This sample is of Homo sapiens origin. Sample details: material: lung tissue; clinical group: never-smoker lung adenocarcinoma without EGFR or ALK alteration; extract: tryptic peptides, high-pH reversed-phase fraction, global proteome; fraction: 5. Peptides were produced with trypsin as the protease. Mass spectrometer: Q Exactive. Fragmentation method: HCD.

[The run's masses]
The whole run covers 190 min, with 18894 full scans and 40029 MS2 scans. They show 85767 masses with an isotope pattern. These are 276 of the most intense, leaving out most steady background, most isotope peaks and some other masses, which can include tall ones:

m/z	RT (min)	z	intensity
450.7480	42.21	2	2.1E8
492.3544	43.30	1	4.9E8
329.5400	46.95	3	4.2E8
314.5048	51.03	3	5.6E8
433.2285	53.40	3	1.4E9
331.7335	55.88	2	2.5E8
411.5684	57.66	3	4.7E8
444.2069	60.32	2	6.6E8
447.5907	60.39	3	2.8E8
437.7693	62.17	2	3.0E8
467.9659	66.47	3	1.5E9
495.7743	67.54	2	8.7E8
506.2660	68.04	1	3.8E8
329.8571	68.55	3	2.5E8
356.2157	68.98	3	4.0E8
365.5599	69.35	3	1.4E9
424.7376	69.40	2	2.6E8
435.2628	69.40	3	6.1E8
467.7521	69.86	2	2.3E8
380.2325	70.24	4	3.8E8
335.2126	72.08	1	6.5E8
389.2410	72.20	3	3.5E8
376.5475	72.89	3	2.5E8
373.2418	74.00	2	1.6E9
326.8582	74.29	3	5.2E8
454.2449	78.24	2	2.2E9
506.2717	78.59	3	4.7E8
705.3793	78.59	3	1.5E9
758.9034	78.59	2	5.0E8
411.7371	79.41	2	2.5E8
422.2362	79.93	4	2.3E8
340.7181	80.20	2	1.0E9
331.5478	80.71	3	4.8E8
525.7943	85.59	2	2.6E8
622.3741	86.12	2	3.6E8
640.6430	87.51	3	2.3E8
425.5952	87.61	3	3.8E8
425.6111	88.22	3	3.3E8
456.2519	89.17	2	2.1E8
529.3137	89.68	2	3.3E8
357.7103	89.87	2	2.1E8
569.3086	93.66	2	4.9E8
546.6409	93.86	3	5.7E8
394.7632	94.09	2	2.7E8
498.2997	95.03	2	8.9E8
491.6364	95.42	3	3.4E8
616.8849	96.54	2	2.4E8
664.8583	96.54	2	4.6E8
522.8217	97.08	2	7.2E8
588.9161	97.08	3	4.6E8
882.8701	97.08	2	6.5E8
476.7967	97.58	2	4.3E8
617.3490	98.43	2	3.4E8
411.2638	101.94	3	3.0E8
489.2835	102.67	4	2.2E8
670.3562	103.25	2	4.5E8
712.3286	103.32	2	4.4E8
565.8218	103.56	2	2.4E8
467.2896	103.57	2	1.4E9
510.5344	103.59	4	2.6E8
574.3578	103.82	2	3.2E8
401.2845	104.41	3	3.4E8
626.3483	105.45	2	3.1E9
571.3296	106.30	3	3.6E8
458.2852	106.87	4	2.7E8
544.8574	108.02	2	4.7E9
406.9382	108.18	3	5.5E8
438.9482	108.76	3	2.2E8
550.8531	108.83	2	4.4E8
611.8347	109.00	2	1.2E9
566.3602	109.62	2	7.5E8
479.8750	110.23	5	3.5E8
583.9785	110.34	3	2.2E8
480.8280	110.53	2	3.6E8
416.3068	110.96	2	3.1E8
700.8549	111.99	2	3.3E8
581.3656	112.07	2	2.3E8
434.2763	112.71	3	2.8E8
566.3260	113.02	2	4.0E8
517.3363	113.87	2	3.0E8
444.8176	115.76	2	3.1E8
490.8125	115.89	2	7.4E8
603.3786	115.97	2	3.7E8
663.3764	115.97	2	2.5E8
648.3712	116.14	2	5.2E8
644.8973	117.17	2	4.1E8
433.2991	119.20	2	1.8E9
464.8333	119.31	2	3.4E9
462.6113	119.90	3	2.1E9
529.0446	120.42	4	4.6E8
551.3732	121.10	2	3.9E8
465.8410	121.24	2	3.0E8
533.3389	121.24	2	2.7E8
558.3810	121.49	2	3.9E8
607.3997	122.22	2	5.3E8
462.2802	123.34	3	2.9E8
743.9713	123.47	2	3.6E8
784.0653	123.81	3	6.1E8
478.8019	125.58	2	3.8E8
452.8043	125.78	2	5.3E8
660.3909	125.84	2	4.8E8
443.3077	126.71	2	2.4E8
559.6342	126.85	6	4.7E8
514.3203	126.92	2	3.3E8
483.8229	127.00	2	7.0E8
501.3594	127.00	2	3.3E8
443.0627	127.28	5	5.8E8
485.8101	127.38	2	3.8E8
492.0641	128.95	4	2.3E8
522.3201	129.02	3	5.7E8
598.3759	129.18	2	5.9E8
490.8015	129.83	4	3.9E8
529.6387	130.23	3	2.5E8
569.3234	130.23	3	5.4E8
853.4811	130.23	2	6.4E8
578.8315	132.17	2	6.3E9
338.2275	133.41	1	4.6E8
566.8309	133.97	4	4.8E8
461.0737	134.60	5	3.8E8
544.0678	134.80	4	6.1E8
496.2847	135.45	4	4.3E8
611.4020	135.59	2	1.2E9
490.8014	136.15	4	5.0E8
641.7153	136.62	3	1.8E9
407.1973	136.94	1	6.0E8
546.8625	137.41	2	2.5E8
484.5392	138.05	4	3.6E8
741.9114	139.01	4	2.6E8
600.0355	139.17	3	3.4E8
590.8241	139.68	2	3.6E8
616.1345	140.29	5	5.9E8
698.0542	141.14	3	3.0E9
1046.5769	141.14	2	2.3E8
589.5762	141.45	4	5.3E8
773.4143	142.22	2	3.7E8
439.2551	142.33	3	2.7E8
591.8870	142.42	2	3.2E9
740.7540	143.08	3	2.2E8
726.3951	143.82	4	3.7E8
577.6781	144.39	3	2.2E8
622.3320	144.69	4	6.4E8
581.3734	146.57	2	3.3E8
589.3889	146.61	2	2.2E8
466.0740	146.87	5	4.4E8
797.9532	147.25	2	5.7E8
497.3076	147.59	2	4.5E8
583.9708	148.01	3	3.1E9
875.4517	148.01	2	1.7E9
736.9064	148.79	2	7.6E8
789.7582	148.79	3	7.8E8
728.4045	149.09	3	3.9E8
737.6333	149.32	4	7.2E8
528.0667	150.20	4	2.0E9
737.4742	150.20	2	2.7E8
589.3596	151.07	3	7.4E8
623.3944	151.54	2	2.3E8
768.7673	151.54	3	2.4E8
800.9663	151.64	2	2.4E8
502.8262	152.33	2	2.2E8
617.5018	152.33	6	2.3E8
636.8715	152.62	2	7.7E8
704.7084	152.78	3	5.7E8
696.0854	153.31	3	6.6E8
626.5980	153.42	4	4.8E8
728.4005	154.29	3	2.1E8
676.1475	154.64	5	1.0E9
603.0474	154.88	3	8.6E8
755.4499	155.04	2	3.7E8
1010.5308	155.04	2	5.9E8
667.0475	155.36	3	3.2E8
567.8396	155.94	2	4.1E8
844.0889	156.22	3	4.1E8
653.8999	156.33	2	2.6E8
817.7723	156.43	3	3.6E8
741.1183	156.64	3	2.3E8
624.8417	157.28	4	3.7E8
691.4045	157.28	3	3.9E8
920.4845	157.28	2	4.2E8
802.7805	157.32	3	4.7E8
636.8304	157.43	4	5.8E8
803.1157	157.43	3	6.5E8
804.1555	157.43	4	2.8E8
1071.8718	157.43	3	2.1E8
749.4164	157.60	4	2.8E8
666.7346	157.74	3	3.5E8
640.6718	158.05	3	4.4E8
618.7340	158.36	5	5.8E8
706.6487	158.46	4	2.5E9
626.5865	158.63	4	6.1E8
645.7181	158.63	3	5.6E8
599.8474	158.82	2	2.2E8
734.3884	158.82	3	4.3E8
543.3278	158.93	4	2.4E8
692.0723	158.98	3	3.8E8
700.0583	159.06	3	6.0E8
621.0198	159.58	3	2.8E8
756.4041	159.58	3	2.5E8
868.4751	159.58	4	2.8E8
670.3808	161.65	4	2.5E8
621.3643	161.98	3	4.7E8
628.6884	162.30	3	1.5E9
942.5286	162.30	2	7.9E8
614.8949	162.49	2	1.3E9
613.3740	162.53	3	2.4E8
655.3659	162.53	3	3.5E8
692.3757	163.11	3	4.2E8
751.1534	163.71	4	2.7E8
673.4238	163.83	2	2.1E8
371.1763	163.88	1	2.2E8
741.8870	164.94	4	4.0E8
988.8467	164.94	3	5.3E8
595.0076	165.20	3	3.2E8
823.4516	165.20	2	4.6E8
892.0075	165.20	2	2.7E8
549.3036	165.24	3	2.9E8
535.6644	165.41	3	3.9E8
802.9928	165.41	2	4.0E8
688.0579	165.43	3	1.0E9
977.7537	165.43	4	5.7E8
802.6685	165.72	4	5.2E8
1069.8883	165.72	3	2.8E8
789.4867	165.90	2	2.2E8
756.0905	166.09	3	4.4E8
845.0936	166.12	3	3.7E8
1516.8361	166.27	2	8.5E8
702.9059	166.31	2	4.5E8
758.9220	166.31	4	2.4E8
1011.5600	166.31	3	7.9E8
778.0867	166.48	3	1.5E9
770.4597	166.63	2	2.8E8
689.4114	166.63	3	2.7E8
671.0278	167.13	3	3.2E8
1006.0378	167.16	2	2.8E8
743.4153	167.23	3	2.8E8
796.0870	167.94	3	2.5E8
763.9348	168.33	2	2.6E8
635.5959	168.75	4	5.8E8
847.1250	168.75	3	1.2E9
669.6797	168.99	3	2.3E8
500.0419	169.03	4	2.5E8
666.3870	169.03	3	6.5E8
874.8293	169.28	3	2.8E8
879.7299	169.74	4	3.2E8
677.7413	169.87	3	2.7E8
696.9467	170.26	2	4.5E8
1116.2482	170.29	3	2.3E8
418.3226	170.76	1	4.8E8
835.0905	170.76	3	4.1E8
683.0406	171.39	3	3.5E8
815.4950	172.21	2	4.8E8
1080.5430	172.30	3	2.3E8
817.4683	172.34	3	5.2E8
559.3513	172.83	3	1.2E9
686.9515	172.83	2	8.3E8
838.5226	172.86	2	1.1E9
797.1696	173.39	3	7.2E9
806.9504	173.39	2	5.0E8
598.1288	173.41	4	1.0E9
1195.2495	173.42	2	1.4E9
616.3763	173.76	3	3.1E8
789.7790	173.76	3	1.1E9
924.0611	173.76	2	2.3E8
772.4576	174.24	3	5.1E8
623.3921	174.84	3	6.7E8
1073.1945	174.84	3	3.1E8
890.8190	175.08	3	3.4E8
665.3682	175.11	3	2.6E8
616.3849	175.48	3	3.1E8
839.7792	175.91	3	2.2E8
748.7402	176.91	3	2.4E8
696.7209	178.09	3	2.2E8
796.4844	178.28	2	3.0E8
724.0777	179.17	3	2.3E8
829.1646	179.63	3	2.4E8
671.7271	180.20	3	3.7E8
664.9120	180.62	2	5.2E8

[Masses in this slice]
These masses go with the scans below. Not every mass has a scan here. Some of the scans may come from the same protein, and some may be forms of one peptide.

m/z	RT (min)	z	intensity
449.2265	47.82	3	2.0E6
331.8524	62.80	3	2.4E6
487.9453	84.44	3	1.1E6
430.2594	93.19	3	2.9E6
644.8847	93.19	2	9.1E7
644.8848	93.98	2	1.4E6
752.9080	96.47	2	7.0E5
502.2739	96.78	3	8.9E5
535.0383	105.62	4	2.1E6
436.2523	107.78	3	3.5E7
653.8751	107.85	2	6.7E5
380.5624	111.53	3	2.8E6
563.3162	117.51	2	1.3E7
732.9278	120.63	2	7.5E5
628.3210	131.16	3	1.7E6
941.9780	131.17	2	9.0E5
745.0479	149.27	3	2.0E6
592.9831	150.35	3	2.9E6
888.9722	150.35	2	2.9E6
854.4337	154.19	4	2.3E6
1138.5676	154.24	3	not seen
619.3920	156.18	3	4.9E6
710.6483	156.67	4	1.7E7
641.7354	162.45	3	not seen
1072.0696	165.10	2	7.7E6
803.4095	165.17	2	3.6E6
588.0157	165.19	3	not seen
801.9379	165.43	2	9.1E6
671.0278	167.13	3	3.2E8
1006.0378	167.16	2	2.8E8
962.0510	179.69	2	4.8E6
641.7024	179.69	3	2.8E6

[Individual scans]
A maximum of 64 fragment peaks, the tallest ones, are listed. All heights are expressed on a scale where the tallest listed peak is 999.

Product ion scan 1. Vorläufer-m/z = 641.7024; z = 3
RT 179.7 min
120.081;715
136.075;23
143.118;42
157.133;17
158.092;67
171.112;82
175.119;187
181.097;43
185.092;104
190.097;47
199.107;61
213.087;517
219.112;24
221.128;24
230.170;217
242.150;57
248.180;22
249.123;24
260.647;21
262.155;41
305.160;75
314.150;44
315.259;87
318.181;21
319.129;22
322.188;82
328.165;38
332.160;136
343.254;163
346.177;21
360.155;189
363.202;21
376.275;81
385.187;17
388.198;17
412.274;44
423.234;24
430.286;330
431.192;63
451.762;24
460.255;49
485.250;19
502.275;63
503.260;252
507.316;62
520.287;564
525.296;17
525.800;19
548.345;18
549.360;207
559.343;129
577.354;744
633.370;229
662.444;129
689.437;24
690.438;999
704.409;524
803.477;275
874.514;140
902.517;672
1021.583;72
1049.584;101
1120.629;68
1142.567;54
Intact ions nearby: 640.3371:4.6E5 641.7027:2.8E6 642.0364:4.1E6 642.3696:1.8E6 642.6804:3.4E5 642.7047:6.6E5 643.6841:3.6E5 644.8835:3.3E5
Proposed peptide: (tmt)-ISFIPDFAVAIPTFR (confidence 99%)
From: Collagen alpha-3(VI) chain (COL6A3, P12111)
Fragment assignments: b_4 at 690.438; b_3 at 577.354; imm. F at 120.081; b_6 at 902.517; y_4 at 520.287; y_6 at 704.409; int. PD at 213.087; b_2 at 430.286; y_7 at 803.477; y_4-NH3 at 503.260; y_5 at 633.370; cleaved tag at 230.170; a_3 at 549.360; int. PDF at 360.155; y_1 at 175.119; b_1 at 343.254; y_8 at 874.514; a_4 at 662.444; b_3-H2O at 559.343; int. PD-CO at 185.092; b_7 at 1049.584; a_1 at 315.259; int. AV at 171.112; y_2 at 322.188; y_2-NH3 at 305.160; y_9 at 1021.583; b_8 at 1120.629; y_1-NH3 at 158.092; y_4-H2O at 502.275; int. PDFA at 431.192; int. PT at 199.107; int. AVA at 242.150; b_2-H2O at 412.274; int. PT-H2O at 181.097; int. AV-CO at 143.118; int. PTF-H2O at 328.165; int. FA at 219.112; int. TF-CO at 221.128; y_3 at 423.234; int. TF at 249.123; y_4^2 at 260.647; int. FAV at 318.181; int. PTF at 346.177

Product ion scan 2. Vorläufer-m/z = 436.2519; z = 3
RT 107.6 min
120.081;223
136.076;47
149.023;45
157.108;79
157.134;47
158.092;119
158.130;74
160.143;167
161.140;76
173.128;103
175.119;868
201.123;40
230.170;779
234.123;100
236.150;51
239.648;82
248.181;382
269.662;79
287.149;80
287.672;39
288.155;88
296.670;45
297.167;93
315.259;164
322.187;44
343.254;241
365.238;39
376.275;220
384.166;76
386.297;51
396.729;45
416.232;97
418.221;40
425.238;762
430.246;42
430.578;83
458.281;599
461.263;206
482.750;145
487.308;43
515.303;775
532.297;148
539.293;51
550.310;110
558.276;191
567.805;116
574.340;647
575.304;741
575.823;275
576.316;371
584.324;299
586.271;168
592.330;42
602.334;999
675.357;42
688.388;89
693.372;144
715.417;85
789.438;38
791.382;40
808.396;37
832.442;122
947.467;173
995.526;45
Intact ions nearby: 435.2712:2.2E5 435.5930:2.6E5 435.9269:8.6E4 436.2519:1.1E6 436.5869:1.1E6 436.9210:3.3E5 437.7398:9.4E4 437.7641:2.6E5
Proposed peptide: (tmt)-LDGSINFRR (confidence 99%)
From: Collagen alpha-3(VI) chain (COL6A3, P12111)
Fragment assignments: b_4 at 602.334; y_1 at 175.119; cleaved tag at 230.170; b_3 at 515.303; y_7^2 at 425.238; y_4-NH3 at 575.304; a_4 at 574.340; b_2 at 458.281; b_4-H2O at 584.324; b_1 at 343.254; imm. F at 120.081; y_3-NH3 at 461.263; y_8-NH3 at 947.467; a_1 at 315.259; y_8^2 at 482.750; y_7-NH3 at 832.442; y_1-NH3 at 158.092; int. SI-CO at 173.128; y_7-H2O^2 at 416.232; y_5-NH3 at 688.388; y_4-NH3^2 at 288.155; b_5 at 715.417; precursor-NH3^3 at 430.578; y_3^2 at 239.648; y_1-H2O at 157.108; y_4^2 at 296.670; y_6^2 at 396.729; a_3 at 487.308; precursor-H2O^3 at 430.246; y_4 at 592.330; int. SI at 201.123; int. NFR at 418.221

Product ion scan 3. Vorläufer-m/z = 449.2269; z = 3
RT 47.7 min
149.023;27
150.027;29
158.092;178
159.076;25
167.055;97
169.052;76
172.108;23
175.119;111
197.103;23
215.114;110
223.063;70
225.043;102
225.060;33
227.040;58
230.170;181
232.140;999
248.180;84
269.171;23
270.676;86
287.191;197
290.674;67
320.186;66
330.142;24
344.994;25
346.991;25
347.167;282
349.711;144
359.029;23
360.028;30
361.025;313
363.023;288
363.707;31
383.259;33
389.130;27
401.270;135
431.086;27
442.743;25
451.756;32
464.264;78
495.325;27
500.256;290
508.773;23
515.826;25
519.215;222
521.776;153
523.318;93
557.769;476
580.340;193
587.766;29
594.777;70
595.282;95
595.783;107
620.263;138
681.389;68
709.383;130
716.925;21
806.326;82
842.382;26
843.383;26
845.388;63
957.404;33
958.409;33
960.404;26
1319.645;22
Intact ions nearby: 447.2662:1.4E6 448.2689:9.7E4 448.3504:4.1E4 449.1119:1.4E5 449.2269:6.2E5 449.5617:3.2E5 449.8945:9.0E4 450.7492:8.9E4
Proposed peptide: (tmt)-GPRGETGDDGR (confidence 99%)
From: Collagen alpha-3(VI) chain (COL6A3, P12111)
Fragment assignments: y_2 at 232.140; b_9^2 at 557.769; b_8^2 at 500.256; y_3 at 347.167; y_5 at 519.215; b_1 at 287.191; b_4-NH3 at 580.340; cleaved tag at 230.170; y_1-NH3 at 158.092; y_6 at 620.263; b_5-NH3 at 709.383; y_1 at 175.119; y_2-NH3 at 215.114; b_3-NH3 at 523.318; b_3^2 at 270.676; y_8 at 806.326; b_4-NH3^2 at 290.674; b_5^2 at 363.707; int. TGDD at 389.130; int. TG at 159.076; b_7^2 at 442.743; y_3-NH3 at 330.142

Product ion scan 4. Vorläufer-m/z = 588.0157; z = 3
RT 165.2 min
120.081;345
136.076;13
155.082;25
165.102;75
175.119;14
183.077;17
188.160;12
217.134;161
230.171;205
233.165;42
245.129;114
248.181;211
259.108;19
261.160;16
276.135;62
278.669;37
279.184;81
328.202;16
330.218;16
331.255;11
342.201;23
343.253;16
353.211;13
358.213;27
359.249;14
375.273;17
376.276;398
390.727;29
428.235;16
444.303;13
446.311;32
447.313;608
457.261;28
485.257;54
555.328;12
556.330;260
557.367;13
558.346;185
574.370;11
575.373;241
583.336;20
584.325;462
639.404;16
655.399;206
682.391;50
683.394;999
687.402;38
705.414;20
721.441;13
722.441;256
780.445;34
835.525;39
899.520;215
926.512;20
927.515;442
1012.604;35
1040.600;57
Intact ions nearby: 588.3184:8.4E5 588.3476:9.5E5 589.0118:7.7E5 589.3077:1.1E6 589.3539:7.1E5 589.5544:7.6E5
Proposed peptide: (tmt)-Q(-nh3)SGVVPFIFQAK(tmt) (confidence 70%)
From: Collagen alpha-3(VI) chain (COL6A3, P12111), if the peptide is right
Fragment assignments: b_5 at 683.394; y_2 at 447.313; b_4 at 584.325; b_7 at 927.515; y_1 at 376.276; imm. F at 120.081; a_4 at 556.330; y_4 at 722.441; y_3 at 575.373; a_7 at 899.520; a_5 at 655.399; cleaved tag at 230.171; y_3-NH3 at 558.346; int. PF-CO at 217.134; int. PF at 245.129; int. FQ at 276.135; b_8 at 1040.600; b_3 at 485.257; int. FI-CO at 233.165; y_5 at 835.525; a_8 at 1012.604; b_6 at 780.445; a_3 at 457.261; int. PFI at 358.213; y_4-NH3 at 705.414; int. FI at 261.160; b_2 at 428.235; y_1-NH3 at 359.249; y_4-NH3^2 at 353.211

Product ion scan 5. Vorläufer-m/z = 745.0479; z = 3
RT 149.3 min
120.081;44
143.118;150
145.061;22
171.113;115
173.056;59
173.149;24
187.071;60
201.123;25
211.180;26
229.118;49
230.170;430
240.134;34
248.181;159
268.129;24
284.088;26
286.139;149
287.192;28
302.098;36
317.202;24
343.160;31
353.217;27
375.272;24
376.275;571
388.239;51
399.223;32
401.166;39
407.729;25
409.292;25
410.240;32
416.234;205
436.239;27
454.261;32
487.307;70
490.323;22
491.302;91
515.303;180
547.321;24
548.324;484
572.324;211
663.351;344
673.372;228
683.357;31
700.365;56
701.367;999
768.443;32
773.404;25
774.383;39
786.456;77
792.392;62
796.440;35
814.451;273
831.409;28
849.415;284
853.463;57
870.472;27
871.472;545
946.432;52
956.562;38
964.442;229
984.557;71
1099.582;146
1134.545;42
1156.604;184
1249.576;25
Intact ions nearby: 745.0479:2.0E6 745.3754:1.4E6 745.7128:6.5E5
Proposed peptide: (tmt)-GEVGEIGLDGLDGEDGDK(tmt) (confidence 99%)
From: Collagen alpha-3(VI) chain (COL6A3, P12111)
Fragment assignments: b_5 at 701.367; y_1 at 376.275; b_7 at 871.472; y_3 at 548.324; cleaved tag at 230.170; y_4 at 663.351; y_6 at 849.415; b_6 at 814.451; y_7 at 964.442; a_5 at 673.372; b_4 at 572.324; b_2 at 416.234; b_10 at 1156.604; b_3 at 515.303; int. IG-CO at 143.118; int. EVG at 286.139; b_9 at 1099.582; int. IG at 171.113; y_2 at 491.302; a_6 at 786.456; b_8 at 984.557; a_3 at 487.307; y_5 at 792.392; int. GE at 187.071; int. DG at 173.056; b_7-H2O at 853.463; y_7-H2O at 946.432; a_2 at 388.239; int. EV at 229.118; y_9 at 1134.545; int. DGLD at 401.166; y_5-H2O at 774.383; a_8 at 956.562; int. DGE at 302.098; b_6-H2O at 796.440; int. VGEI at 399.223; b_5-H2O at 683.357; int. GLDG at 343.160; y_14^2 at 831.409; b_1 at 287.192; int. DGE-H2O at 284.088; int. EV-CO at 201.123; y_10 at 1249.576; int. EVG-H2O at 268.129; int. DG-CO at 145.061

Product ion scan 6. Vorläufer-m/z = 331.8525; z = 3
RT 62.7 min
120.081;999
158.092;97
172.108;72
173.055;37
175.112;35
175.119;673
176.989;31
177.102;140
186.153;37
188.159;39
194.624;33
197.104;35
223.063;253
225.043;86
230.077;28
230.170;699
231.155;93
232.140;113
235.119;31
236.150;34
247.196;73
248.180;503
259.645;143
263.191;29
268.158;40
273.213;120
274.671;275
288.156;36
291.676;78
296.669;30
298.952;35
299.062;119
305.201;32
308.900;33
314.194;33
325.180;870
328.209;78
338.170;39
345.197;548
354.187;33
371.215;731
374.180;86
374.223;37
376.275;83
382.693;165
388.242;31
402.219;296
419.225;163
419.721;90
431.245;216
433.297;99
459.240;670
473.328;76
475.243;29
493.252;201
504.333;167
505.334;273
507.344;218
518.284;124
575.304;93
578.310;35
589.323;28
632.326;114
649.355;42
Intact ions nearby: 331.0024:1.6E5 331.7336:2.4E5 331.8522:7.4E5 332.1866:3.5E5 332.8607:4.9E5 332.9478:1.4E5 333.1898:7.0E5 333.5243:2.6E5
Proposed peptide: (tmt)-N(deam)GGFGRR (confidence 99%)
From: Collagen alpha-3(VI) chain (COL6A3, P12111)
Fragment assignments: imm. F at 120.081; y_6^2 at 325.180; y_3-NH3 at 371.215; cleaved tag at 230.170; y_1 at 175.119; b_3 at 459.240; b_1 at 345.197; b_2 at 402.219; a_3 at 431.245; y_4-NH3^2 at 259.645; y_4-NH3 at 518.284; y_6-NH3 at 632.326; y_1-NH3 at 158.092; y_5-NH3 at 575.304; y_6 at 649.355; y_4^2 at 268.158; a_2 at 374.223; y_5-NH3^2 at 288.156; y_3^2 at 194.624; y_2-NH3 at 314.194; y_3 at 388.242; y_5^2 at 296.669

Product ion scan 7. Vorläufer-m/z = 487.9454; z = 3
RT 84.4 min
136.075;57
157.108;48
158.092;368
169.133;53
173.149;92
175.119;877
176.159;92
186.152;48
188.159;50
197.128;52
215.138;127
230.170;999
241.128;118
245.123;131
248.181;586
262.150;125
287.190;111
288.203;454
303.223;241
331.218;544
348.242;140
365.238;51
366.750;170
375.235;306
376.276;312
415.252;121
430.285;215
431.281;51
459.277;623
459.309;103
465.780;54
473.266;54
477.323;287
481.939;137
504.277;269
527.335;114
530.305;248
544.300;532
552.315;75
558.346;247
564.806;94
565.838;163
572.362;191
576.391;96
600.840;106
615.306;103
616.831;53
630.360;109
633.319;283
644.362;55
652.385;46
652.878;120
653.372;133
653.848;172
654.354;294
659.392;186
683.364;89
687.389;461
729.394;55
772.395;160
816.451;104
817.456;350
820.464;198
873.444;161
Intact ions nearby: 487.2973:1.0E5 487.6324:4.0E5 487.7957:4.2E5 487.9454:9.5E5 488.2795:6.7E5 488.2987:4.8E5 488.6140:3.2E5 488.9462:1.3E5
Proposed peptide: (tmt)-TQLTREELSR (confidence 99%)
From: Collagen alpha-3(VI) chain (COL6A3, P12111)
Fragment assignments: cleaved tag at 230.170; y_1 at 175.119; b_2 at 459.277; b_1 at 331.218; b_7^2 at 544.300; y_1-NH3 at 158.092; y_3 at 375.235; y_5 at 633.319; y_4 at 504.277; a_1 at 303.223; b_3 at 572.362; y_7-NH3 at 873.444; y_6-NH3 at 772.395; precursor-H2O^3 at 481.939; y_2-NH3 at 245.123; int. LT at 215.138; y_2 at 262.150; b_5^2 at 415.252; b_8^2 at 600.840; y_5-H2O at 615.306; b_9^2 at 644.362; int. LT-H2O at 197.128; a_2 at 431.281; y_1-H2O at 157.108

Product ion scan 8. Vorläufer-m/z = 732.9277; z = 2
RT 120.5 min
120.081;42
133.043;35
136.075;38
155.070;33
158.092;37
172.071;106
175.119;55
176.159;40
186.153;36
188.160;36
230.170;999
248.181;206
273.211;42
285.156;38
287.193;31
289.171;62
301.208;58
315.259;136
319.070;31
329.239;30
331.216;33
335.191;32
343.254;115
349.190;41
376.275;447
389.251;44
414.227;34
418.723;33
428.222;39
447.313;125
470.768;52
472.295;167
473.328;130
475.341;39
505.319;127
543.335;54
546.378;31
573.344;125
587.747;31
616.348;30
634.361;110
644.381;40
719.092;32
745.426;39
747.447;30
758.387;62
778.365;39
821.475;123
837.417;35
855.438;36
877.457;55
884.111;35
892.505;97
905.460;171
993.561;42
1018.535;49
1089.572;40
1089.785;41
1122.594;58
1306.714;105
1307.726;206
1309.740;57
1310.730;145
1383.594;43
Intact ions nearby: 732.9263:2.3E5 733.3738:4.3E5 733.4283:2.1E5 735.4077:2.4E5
Proposed peptide: (tmt)-LETATC(cam)IAK(tmt) (confidence 99%)
From: Probable phospholipid-transporting ATPase IIB (ATP9B, O43861)
Fragment assignments: cleaved tag at 230.170; y_1 at 376.275; b_6 at 905.460; b_2 at 472.295; a_1 at 315.259; y_2 at 447.313; b_3 at 573.344; y_5 at 821.475; b_1 at 343.254; y_6 at 892.505; y_8 at 1122.594; b_7 at 1018.535; y_7 at 993.561; b_4 at 644.381; b_8 at 1089.572; b_5 at 745.426; imm. C(cam) at 133.043

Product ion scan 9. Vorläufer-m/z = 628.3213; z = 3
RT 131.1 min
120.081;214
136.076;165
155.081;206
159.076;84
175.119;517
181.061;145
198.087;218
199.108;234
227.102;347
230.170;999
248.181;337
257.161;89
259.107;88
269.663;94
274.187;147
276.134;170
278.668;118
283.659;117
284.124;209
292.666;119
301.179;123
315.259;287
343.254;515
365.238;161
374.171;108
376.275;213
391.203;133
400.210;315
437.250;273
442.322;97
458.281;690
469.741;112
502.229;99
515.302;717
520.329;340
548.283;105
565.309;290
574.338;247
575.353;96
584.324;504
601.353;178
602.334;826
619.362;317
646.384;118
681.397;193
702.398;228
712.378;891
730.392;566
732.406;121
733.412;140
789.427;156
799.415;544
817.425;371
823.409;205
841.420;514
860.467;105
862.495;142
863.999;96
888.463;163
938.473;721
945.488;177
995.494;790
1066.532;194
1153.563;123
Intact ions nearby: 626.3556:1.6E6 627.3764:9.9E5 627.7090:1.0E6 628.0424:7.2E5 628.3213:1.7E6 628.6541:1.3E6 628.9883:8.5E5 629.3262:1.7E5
Proposed peptide: (tmt)-IDGSQSAGPEFQYVR (confidence 99%)
From: Collagen alpha-3(VI) chain (COL6A3, P12111)
Fragment assignments: cleaved tag at 230.170; y_5 at 712.378; b_4 at 602.334; y_8 at 995.494; y_7 at 938.473; b_3 at 515.302; b_2 at 458.281; b_5 at 730.392; b_6-H2O at 799.415; y_1 at 175.119; b_1 at 343.254; y_6 at 841.420; b_4-H2O at 584.324; b_6 at 817.425; int. PE at 227.102; y_4 at 565.309; a_1 at 315.259; y_3 at 437.250; a_4 at 574.338; int. PE-CO at 199.108; a_5 at 702.398; imm. F at 120.081; int. GPE at 284.124; int. GP at 155.081; y_6-H2O at 823.409; y_9 at 1066.532; b_8 at 945.488; int. FQ at 276.134; imm. Y at 136.076; b_7 at 888.463; a_6 at 789.427; y_2 at 274.187; y_10 at 1153.563; y_7^2 at 469.741; int. PEF at 374.171; a_7 at 860.467; y_4-NH3 at 548.283; int. PEFQ at 502.229; y_2-NH3 at 257.161; int. SA at 159.076

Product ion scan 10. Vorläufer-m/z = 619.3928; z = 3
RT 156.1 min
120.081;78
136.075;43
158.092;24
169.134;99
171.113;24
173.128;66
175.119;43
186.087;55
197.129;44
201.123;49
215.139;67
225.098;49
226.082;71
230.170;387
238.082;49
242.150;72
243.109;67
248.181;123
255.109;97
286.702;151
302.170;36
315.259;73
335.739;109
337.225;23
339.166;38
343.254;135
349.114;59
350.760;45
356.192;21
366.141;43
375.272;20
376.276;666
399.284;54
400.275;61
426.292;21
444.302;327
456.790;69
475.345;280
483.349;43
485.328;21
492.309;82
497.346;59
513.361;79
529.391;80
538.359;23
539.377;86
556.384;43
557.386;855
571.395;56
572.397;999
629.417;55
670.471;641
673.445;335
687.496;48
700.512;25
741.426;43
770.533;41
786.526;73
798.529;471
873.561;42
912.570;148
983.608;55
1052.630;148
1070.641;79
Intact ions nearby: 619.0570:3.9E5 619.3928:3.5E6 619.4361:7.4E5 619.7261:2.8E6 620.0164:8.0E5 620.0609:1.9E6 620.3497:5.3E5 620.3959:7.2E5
Proposed peptide: (tmt)-ITILQNASITPVK(tmt) (confidence 99%)
From: Filamin A-interacting protein 1-like (FILIP1L, Q4L180)
Fragment assignments: y_3 at 572.397; b_3 at 557.386; y_1 at 376.276; b_4 at 670.471; b_5 at 798.529; cleaved tag at 230.170; y_4 at 673.445; b_2 at 444.302; y_2 at 475.345; y_3^2 at 286.702; b_8-H2O at 1052.630; b_6 at 912.570; b_1 at 343.254; int. PV-CO at 169.134; b_3-H2O at 539.377; a_3 at 529.391; b_8 at 1070.641; a_1 at 315.259; y_5 at 786.526; int. LQ at 242.150; int. TI at 215.139; int. QN at 243.109; int. SI-CO at 173.128; b_7 at 983.608; int. NA at 186.087; int. SI at 201.123; int. PV at 197.129; y_6 at 873.561; a_5 at 770.533; int. SIT at 302.170; int. NA-CO at 158.092; y_4^2 at 337.225; b_2-H2O at 426.292; int. LQN at 356.192

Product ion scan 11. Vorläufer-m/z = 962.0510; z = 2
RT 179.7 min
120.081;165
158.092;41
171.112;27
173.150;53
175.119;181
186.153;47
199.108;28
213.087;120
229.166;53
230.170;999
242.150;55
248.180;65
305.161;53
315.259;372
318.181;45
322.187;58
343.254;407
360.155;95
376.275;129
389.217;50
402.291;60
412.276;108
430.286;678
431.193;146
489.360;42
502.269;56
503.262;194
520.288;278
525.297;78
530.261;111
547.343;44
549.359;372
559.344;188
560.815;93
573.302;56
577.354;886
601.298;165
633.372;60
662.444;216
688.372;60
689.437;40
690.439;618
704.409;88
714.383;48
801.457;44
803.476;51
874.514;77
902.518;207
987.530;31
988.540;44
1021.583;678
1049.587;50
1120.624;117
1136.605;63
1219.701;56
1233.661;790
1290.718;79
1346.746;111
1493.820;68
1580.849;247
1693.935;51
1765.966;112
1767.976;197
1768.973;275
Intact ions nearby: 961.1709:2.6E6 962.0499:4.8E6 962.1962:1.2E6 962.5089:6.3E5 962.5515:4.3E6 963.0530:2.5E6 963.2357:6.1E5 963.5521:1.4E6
The same neutral mass as scan 1, in a different charge state and at about the same time. Recurring here: scan 1's y_1, y_2, y_4, y_5, y_6, y_7, y_8 and y_9.
Proposed peptide: (tmt)-ISFIPDFAVAIPTFR (confidence 99%)
From: Collagen alpha-3(VI) chain (COL6A3, P12111)
Fragment assignments: cleaved tag at 230.170; b_3 at 577.354; y_11 at 1233.661; b_2 at 430.286; y_9 at 1021.583; b_4 at 690.439; b_1 at 343.254; a_1 at 315.259; a_3 at 549.359; y_4 at 520.288; y_14 at 1580.849; a_4 at 662.444; b_6 at 902.518; y_4-NH3 at 503.262; b_3-H2O at 559.344; y_1 at 175.119; int. PDFAVA at 601.298; imm. F at 120.081; int. PDFA at 431.193; int. PD at 213.087; b_8 at 1120.624; int. PDFAV at 530.261; y_12 at 1346.746; b_2-H2O at 412.276; int. PDF at 360.155; y_6 at 704.409; b_10 at 1290.718; y_8 at 874.514; y_13 at 1493.820; y_10 at 1136.605; a_2 at 402.291; y_5 at 633.372; y_2 at 322.187; b_9 at 1219.701; int. AVA at 242.150; y_2-NH3 at 305.161; y_7 at 803.476; b_7 at 1049.587; int. FAVA at 389.217; int. FAV at 318.181; y_1-NH3 at 158.092; int. PT at 199.108; int. AV at 171.112

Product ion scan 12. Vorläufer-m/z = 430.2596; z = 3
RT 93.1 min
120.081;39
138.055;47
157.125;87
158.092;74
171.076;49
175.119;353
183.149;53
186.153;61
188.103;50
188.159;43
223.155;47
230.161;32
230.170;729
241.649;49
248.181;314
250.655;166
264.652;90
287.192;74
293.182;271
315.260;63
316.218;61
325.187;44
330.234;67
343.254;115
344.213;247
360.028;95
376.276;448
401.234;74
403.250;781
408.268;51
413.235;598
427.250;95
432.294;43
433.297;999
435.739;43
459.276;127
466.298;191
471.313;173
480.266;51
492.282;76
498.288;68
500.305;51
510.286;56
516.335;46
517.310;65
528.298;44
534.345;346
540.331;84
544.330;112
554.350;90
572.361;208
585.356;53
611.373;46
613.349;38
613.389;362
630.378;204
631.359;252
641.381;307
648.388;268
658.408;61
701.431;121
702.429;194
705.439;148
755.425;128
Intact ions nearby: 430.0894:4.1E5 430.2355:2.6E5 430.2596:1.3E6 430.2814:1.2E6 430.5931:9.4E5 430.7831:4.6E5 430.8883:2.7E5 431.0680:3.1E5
Proposed peptide: (tmt)-GGSPLNTGK(tmt) (confidence 99%)
From: Collagen alpha-3(VI) chain (COL6A3, P12111)
Fragment assignments: y_2 at 433.297; a_3 at 403.250; cleaved tag at 230.170; b_3-H2O at 413.235; y_1 at 376.276; a_5 at 613.389; y_3 at 534.345; b_5 at 641.381; y_4 at 648.388; y_4-NH3 at 631.359; b_2 at 344.213; y_4-H2O at 630.378; b_6 at 755.425; b_1 at 287.192; a_2 at 316.218; b_4-H2O at 510.286; a_4 at 500.305; y_3-H2O at 516.335; int. PLN at 325.187; b_4 at 528.298

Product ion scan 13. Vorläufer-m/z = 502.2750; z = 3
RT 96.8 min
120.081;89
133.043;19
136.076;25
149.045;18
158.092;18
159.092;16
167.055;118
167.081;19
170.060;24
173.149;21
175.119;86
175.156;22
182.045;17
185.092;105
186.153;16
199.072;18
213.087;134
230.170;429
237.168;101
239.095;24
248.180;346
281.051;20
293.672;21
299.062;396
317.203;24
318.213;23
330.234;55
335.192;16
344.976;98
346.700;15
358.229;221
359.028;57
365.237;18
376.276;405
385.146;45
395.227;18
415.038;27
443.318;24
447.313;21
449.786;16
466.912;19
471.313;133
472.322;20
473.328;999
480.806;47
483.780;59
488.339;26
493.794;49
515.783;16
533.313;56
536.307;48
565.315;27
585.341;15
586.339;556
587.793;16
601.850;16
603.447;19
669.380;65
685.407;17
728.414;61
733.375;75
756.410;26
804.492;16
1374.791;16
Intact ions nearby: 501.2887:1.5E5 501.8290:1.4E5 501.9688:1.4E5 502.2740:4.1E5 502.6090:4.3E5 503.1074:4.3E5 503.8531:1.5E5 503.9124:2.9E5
Proposed peptide: (tmt)-QLDM(ox)SPDPK(tmt) (confidence 99%)
From: Collagen alpha-3(VI) chain (COL6A3, P12111)
Fragment assignments: y_2 at 473.328; b_3 at 586.339; cleaved tag at 230.170; y_1 at 376.276; b_1 at 358.229; int. PD at 213.087; b_2 at 471.313; int. SP at 185.092; y_2^2 at 237.168; b_4 at 733.375; b_4-CH4SO at 669.380; a_1 at 330.234; b_5-CH4SO at 756.410; a_2 at 443.318; int. SP-H2O at 167.081; y_4 at 685.407

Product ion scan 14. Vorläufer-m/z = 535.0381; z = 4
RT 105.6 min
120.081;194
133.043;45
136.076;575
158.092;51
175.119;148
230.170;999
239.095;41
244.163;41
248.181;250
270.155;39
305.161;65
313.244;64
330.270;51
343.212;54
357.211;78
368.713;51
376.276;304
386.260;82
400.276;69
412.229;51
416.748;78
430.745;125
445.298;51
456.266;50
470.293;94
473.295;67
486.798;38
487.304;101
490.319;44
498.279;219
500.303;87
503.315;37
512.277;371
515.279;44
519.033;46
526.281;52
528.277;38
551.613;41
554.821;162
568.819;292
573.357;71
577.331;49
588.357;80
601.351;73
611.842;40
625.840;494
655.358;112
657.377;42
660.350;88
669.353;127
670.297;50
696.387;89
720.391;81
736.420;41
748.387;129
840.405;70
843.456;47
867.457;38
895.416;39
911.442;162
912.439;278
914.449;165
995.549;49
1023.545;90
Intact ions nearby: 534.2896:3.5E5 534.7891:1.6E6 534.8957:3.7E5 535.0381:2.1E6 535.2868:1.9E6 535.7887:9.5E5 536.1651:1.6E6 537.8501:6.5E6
Proposed peptide: (tmt)-TRPEFYLNSYM(ox)NK(tmt) (confidence 90%)
From: Collagen alpha-3(VI) chain (COL6A3, P12111)
Fragment assignments: cleaved tag at 230.170; imm. Y at 136.076; b_8^2 at 625.840; b_6^2 at 512.277; y_1 at 376.276; b_7^2 at 568.819; imm. F at 120.081; b_9^2 at 669.353; b_5^2 at 430.745; b_2-NH3 at 470.293; b_6 at 1023.545; b_4-NH3 at 696.387; b_9-H2O^2 at 660.350; b_4^2 at 357.211; y_3-CH4SO at 573.357; y_2-NH3 at 473.295; a_6 at 995.549; b_5-NH3 at 843.456; precursor-CH4SO^4 at 519.033; y_2 at 490.319; b_2^2 at 244.163; y_4-CH4SO at 736.420

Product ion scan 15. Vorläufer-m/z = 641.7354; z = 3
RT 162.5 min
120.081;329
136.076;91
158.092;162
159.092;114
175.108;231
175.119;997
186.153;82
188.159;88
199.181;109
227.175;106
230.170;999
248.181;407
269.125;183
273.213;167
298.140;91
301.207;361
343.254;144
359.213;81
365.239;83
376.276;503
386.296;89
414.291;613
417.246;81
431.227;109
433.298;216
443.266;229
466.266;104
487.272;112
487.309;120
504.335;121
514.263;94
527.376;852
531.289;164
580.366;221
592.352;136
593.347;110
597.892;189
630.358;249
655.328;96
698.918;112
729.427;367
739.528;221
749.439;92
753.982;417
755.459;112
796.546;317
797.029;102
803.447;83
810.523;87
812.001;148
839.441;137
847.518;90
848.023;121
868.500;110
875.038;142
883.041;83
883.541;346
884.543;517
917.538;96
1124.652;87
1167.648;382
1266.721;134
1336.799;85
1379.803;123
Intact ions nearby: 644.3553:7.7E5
Proposed peptide: (tmt)-ALILVGLERVVNLER (confidence 99%)
From: Collagen alpha-3(VI) chain (COL6A3, P12111)
Fragment assignments: cleaved tag at 230.170; y_1 at 175.119; b_3 at 527.376; b_2 at 414.291; b_12^2 at 753.982; y_10-NH3 at 1167.648; y_6 at 729.427; b_1 at 301.207; b_6 at 796.546; y_5 at 630.358; y_7^2 at 443.266; b_5 at 739.528; b_9^2 at 597.892; a_1 at 273.213; y_4 at 531.289; y_1-NH3 at 158.092; y_14^2 at 812.001; b_14^2 at 875.038; y_11-NH3 at 1266.721; y_12-NH3 at 1379.803; y_12^2 at 698.918; y_13^2 at 755.459; y_7-NH3 at 868.500; int. LI-CO at 199.181; int. LI at 227.175; y_4-NH3 at 514.263; a_2 at 386.296; b_13^2 at 810.523; y_3 at 417.246

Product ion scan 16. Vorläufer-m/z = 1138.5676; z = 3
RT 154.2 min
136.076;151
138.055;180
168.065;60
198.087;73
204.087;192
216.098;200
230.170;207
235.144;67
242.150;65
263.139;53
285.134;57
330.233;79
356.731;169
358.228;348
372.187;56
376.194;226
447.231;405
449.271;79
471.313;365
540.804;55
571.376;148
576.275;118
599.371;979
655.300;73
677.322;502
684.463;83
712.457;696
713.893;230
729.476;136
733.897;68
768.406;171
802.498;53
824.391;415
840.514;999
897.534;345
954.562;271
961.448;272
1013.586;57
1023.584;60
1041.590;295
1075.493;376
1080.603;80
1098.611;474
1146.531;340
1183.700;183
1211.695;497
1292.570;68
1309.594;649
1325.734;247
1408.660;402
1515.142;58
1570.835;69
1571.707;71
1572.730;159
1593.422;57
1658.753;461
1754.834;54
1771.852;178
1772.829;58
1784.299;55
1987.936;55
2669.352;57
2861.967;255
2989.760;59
Proposed peptide: (tmt)-QLQLQGGSGLNTGSALSYVYANHFTEAGGSR as its M+1 isotope (confidence 90%)
From: Collagen alpha-3(VI) chain (COL6A3, P12111)
Fragment assignments: b_5 at 840.514; b_3 at 599.371; b_4 at 712.457; y_12 at 1309.594; y_7 at 677.322; b_10 at 1211.695; b_9 at 1098.611; y_15 at 1658.753; y_8 at 824.391; y_5 at 447.231; y_13 at 1408.660; y_10 at 1075.493; b_2 at 471.313; b_1 at 358.228; b_6 at 897.534; y_11 at 1146.531; b_8 at 1041.590; y_9 at 961.448; b_7 at 954.562; b_11 at 1325.734; y_4 at 376.194; cleaved tag at 230.170; int. NT at 216.098; a_10 at 1183.700; y_16 at 1771.852; imm. Y at 136.076; a_3 at 571.376; y_6 at 576.275; a_4 at 684.463; b_9-H2O at 1080.603; a_1 at 330.233; y_12^2 at 655.300; int. NT-H2O at 198.087; b_14 at 1570.835; y_12-NH3 at 1292.570; int. YV-CO at 235.144; int. LQ at 242.150; b_8-H2O at 1023.584; int. HF at 285.134; int. SGLN at 372.187; int. YV at 263.139

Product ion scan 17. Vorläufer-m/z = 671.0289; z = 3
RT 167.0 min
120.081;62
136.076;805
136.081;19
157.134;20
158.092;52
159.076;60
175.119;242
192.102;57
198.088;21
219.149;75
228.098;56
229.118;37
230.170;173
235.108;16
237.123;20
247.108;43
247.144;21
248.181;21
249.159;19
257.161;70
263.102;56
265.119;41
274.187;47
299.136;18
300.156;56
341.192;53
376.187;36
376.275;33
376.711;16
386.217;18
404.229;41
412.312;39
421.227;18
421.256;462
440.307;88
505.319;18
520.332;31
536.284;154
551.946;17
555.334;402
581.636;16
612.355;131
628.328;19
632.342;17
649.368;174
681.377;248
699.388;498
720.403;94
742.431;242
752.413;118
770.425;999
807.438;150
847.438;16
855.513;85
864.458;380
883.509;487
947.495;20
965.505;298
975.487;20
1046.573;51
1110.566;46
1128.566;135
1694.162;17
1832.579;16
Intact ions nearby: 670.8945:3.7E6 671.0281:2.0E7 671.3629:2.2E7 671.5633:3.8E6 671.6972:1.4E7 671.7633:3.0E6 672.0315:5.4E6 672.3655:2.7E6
Proposed peptide: (tmt)-PLDGSALYTGSALDFVR (confidence 99%)
From: Collagen alpha-3(VI) chain (COL6A3, P12111)
Fragment assignments: b_6 at 770.425; imm. Y at 136.076; b_5 at 699.388; b_7 at 883.509; y_3 at 421.256; b_3 at 555.334; y_8 at 864.458; y_9 at 965.505; b_5-H2O at 681.377; a_6 at 742.431; y_1 at 175.119; y_5 at 649.368; cleaved tag at 230.170; y_4 at 536.284; y_7 at 807.438; y_10 at 1128.566; b_4 at 612.355; b_6-H2O at 752.413; y_6 at 720.403; b_2 at 440.307; a_7 at 855.513; int. FV-CO at 219.149; y_2-NH3 at 257.161; imm. F at 120.081; int. SA at 159.076; int. ALD at 300.156; int. DF at 263.102; y_1-NH3 at 158.092; b_8 at 1046.573; y_2 at 274.187; y_10-H2O at 1110.566; int. YT-H2O at 247.108; int. YT at 265.119; a_2 at 412.312; int. LD at 229.118; int. LDF at 376.187; int. FV at 247.144; y_9-H2O at 947.495; int. YT-CO at 237.123; y_5-NH3 at 632.342; y_8-NH3 at 847.438; int. DF-CO at 235.108

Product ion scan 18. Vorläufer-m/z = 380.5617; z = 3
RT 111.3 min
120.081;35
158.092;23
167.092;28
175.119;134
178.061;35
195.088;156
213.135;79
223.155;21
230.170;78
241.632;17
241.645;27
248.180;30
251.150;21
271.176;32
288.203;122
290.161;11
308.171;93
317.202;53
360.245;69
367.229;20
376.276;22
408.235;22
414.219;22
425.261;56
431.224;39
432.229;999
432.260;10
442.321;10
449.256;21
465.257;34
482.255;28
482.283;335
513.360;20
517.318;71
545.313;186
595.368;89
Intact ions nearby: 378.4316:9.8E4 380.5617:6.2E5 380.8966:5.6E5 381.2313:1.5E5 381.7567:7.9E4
Proposed peptide: (tmt)-SDILGHLR (confidence 99%)
From: Collagen alpha-3(VI) chain (COL6A3, P12111)
Fragment assignments: b_2 at 432.229; y_4 at 482.283; b_3 at 545.313; int. GH at 195.088; y_1 at 175.119; y_2 at 288.203; int. LGH at 308.171; y_5 at 595.368; y_3^2 at 213.135; cleaved tag at 230.170; a_3 at 517.318; y_3 at 425.261; b_1 at 317.202; y_4-NH3 at 465.257; y_2-NH3 at 271.176; int. GH-CO at 167.092; y_4^2 at 241.645; y_1-NH3 at 158.092; b_2-H2O at 414.219; y_3-NH3 at 408.235; int. HL at 251.150; int. HL-CO at 223.155

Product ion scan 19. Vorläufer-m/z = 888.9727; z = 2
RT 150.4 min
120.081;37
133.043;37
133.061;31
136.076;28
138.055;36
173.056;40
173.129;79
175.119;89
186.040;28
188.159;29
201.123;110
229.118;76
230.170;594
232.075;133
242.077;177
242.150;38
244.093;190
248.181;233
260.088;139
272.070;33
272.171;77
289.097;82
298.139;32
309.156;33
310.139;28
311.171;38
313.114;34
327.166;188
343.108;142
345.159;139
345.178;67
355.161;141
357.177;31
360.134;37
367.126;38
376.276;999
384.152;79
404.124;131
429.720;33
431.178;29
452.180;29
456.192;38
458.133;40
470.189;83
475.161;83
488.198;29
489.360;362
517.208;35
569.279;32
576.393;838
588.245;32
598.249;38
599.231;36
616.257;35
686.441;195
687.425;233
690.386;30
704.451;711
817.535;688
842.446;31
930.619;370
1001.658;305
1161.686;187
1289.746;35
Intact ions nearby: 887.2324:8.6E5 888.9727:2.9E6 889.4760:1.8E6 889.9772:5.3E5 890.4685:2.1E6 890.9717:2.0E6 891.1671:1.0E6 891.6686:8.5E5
Proposed peptide: GDSIDQC(cam)ALIQSIK(tmt) (confidence 99%)
From: Collagen alpha-3(VI) chain (COL6A3, P12111)
Fragment assignments: y_1 at 376.276; y_3 at 576.393; y_4 at 704.451; y_5 at 817.535; cleaved tag at 230.170; y_6 at 930.619; y_2 at 489.360; y_7 at 1001.658; y_4-NH3 at 687.425; y_4-H2O at 686.441; int. DQ at 244.093; y_8 at 1161.686; b_3-H2O at 242.077; b_4-H2O at 355.161; int. C(cam)AL at 345.159; b_3 at 260.088; int. C(cam)A at 232.075; int. DQC(cam) at 404.124; int. SI at 201.123; b_5-H2O at 470.189; int. DQC(cam)A at 475.161; int. QC(cam) at 289.097; int. SI-CO at 173.129; int. ID at 229.118; b_2 at 173.056; int. IQ at 242.150; b_6-H2O at 598.249; int. QC(cam)A at 360.134; imm. C(cam) at 133.043; b_6-NH3 at 599.231; b_6 at 616.257; int. IDQC(cam) at 517.208; y_9 at 1289.746; int. IDQ at 357.177; b_5 at 488.198; int. DSID at 431.178

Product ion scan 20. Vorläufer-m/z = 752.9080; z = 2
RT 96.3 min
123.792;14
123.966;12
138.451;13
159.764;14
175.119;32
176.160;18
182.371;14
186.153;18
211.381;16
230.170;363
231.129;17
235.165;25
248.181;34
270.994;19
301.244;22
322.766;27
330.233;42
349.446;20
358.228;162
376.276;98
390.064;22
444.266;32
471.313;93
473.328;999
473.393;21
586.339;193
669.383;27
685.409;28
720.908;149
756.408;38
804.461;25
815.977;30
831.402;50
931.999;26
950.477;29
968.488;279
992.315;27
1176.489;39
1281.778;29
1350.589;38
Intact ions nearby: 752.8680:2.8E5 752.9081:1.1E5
Same neutral mass as scan 13, in a different charge state and at about the same time. Recurring here: scan 13's b_1, b_2, b_3, y_1, y_2 and y_4.
Proposed peptide: (tmt)-QLDM(ox)SPDPK(tmt) (confidence 99%)
From: Collagen alpha-3(VI) chain (COL6A3, P12111)
Fragment assignments: y_2 at 473.328; cleaved tag at 230.170; b_7-CH4SO at 968.488; b_3 at 586.339; b_1 at 358.228; precursor-CH4SO^2 at 720.908; y_1 at 376.276; b_2 at 471.313; a_1 at 330.233; b_5-CH4SO at 756.408; y_4 at 685.409

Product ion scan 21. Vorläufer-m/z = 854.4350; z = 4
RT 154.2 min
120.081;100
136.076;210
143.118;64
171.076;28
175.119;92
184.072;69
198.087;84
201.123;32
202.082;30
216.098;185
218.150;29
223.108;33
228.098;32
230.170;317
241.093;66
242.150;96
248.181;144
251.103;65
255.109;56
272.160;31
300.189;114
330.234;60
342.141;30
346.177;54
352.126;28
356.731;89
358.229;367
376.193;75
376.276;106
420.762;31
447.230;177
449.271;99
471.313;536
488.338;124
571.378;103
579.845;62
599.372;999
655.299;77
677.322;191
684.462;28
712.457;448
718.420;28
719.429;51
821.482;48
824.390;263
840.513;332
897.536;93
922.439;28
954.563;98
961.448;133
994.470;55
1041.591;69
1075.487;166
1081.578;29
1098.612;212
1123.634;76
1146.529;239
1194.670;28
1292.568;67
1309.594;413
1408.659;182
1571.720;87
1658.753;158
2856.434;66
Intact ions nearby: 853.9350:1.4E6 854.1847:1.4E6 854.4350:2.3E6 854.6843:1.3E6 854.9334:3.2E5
Proposed peptide: (tmt)-QLQLQGGSGLNTGSALSYVYANHFTEAGGSR as its M+2 isotope (confidence 98%)
From: Collagen alpha-3(VI) chain (COL6A3, P12111)
Fragment assignments: b_3 at 599.372; b_2 at 471.313; b_4 at 712.457; y_12 at 1309.594; b_1 at 358.229; b_5 at 840.513; cleaved tag at 230.170; y_8 at 824.390; y_11 at 1146.529; b_9 at 1098.612; imm. Y at 136.076; y_7 at 677.322; int. NT at 216.098; y_13 at 1408.659; y_5 at 447.230; y_10 at 1075.487; y_15 at 1658.753; y_9 at 961.448; a_3 at 571.378; imm. F at 120.081; b_7 at 954.563; int. LQ at 242.150; b_6 at 897.536; y_1 at 175.119; y_14 at 1571.720; int. NT-H2O at 198.087; y_12^2 at 655.299; y_4 at 376.193; int. GGS-H2O at 184.072; b_8 at 1041.591; y_12-NH3 at 1292.568; int. SY at 251.103; a_1 at 330.234; int. SY-CO at 223.108; int. LS at 201.123; int. SAL at 272.160; int. GGS at 202.082; b_9-NH3 at 1081.578; b_10-NH3 at 1194.670; a_4 at 684.462

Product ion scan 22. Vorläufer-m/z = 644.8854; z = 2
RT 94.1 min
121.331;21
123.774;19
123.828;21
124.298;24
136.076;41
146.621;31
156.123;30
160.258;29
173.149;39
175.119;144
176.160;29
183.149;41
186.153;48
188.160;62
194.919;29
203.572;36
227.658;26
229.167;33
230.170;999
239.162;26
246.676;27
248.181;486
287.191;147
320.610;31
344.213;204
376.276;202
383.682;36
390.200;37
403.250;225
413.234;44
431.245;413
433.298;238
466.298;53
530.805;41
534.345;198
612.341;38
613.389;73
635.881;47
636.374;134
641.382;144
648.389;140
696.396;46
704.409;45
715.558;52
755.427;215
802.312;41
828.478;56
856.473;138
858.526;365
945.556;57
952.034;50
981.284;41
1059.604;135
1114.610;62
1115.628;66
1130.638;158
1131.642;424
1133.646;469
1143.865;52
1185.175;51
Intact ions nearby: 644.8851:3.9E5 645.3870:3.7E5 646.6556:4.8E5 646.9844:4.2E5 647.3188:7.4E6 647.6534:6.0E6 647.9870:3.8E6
Same neutral mass as scan 12, in a different charge state. Shared peaks include that scan's b_1, b_2, b_5, b_6, y_1, y_2, y_3 and y_4.
Proposed peptide: (tmt)-GGSPLNTGK(tmt) (confidence 99%)
From: Collagen alpha-3(VI) chain (COL6A3, P12111)
Fragment assignments: cleaved tag at 230.170; b_3 at 431.245; y_6 at 858.526; y_2 at 433.298; a_3 at 403.250; b_6 at 755.427; b_2 at 344.213; y_1 at 376.276; y_3 at 534.345; b_1 at 287.191; b_5 at 641.382; y_4 at 648.389; b_7 at 856.473; precursor-NH3^2 at 636.374; a_5 at 613.389; y_7 at 945.556; a_7 at 828.478; precursor-H2O^2 at 635.881; b_3-H2O at 413.234

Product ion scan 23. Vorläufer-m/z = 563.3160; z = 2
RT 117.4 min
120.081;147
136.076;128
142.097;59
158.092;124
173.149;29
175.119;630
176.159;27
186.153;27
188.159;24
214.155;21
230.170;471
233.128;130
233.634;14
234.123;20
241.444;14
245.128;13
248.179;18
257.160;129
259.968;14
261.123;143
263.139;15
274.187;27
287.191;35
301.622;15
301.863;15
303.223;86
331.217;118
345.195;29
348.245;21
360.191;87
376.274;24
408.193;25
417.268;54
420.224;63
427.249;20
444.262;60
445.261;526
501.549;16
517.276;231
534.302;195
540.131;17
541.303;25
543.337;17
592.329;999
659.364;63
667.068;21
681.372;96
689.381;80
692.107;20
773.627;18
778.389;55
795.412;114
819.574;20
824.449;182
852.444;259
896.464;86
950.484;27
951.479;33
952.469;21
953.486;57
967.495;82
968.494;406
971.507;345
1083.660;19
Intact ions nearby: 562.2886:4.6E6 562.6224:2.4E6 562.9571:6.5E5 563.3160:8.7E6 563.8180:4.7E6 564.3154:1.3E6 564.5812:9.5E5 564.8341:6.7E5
Proposed peptide: (tmt)-TNFPYVR (confidence 99%)
From: Collagen alpha-3(VI) chain (COL6A3, P12111)
Fragment assignments: b_3 at 592.329; y_1 at 175.119; b_2 at 445.261; cleaved tag at 230.170; b_5 at 852.444; y_4-NH3 at 517.276; y_4 at 534.302; a_5 at 824.449; imm. F at 120.081; int. PY at 261.123; int. PY-CO at 233.128; y_2-NH3 at 257.160; imm. Y at 136.076; y_1-NH3 at 158.092; b_1 at 331.217; y_6 at 795.412; y_5 at 681.372; int. PYV at 360.191; a_1 at 303.223; b_4 at 689.381; y_3-NH3 at 420.224; y_6-NH3 at 778.389; a_2 at 417.268; y_2 at 274.187; int. FPY at 408.193; b_2-H2O at 427.249; int. YV at 263.139; int. FP at 245.128

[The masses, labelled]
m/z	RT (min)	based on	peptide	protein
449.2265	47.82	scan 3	(tmt)-GPRGETGDDGR	COL6A3
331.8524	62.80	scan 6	(tmt)-N(deam)GGFGRR	COL6A3
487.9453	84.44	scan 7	(tmt)-TQLTREELSR	COL6A3
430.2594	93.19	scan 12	(tmt)-GGSPLNTGK(tmt)	COL6A3
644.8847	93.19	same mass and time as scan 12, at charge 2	(tmt)-GGSPLNTGK(tmt)	COL6A3
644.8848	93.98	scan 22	(tmt)-GGSPLNTGK(tmt)	COL6A3
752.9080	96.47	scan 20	(tmt)-QLDM(ox)SPDPK(tmt)	COL6A3
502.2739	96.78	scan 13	(tmt)-QLDM(ox)SPDPK(tmt)	COL6A3
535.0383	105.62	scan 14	(tmt)-TRPEFYLNSYM(ox)NK(tmt)	COL6A3
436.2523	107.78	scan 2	(tmt)-LDGSINFRR	COL6A3
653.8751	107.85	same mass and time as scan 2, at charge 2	(tmt)-LDGSINFRR	COL6A3
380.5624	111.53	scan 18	(tmt)-SDILGHLR	COL6A3
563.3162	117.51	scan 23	(tmt)-TNFPYVR	COL6A3
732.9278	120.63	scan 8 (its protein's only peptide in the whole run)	(tmt)-LETATC(cam)IAK(tmt)	ATP9B (rests on one peptide)
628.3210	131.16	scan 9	(tmt)-IDGSQSAGPEFQYVR	COL6A3
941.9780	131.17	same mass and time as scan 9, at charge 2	(tmt)-IDGSQSAGPEFQYVR	COL6A3
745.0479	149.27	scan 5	(tmt)-GEVGEIGLDGLDGEDGDK(tmt)	COL6A3
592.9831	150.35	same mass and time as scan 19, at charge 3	GDSIDQC(cam)ALIQSIK(tmt)	COL6A3
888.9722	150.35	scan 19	GDSIDQC(cam)ALIQSIK(tmt)	COL6A3
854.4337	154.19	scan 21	(tmt)-QLQLQGGSGLNTGSALSYVYANHFTEAGGSR as its M+2 isotope	COL6A3
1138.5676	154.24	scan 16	(tmt)-QLQLQGGSGLNTGSALSYVYANHFTEAGGSR as its M+1 isotope	COL6A3
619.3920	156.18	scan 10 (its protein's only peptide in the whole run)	(tmt)-ITILQNASITPVK(tmt)	FILIP1L (rests on one peptide)
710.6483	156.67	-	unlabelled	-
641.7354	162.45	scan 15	(tmt)-ALILVGLERVVNLER	COL6A3
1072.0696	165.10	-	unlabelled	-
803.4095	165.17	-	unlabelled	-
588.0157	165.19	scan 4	(tmt)-Q(-nh3)SGVVPFIFQAK(tmt) (uncertain)	COL6A3, if the peptide is right
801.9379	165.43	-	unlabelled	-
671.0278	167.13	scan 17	(tmt)-PLDGSALYTGSALDFVR	COL6A3
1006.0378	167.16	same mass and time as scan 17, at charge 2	(tmt)-PLDGSALYTGSALDFVR	COL6A3
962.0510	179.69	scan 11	(tmt)-ISFIPDFAVAIPTFR	COL6A3
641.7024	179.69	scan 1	(tmt)-ISFIPDFAVAIPTFR	COL6A3

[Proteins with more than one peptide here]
- Scans 1, 2, 3, 5, 6, 7, 9, 11, 12, 13, 14, 15, 16, 17, 18, 19, 20, 21, 22 and 23: 16 peptides of Collagen alpha-3(VI) chain (COL6A3, P12111). These scans cover residues 517-533, 653-659, 700-738, 1076-1088, 1178-1192, 1206-1215, 1238-1252, 1510-1518, 1644-1652, 1976-1990, 2104-2121, 2197-2203, 2288-2298, 2371-2384 and 2648-2656 of its 3177 residues. Scan 4 may belong here too.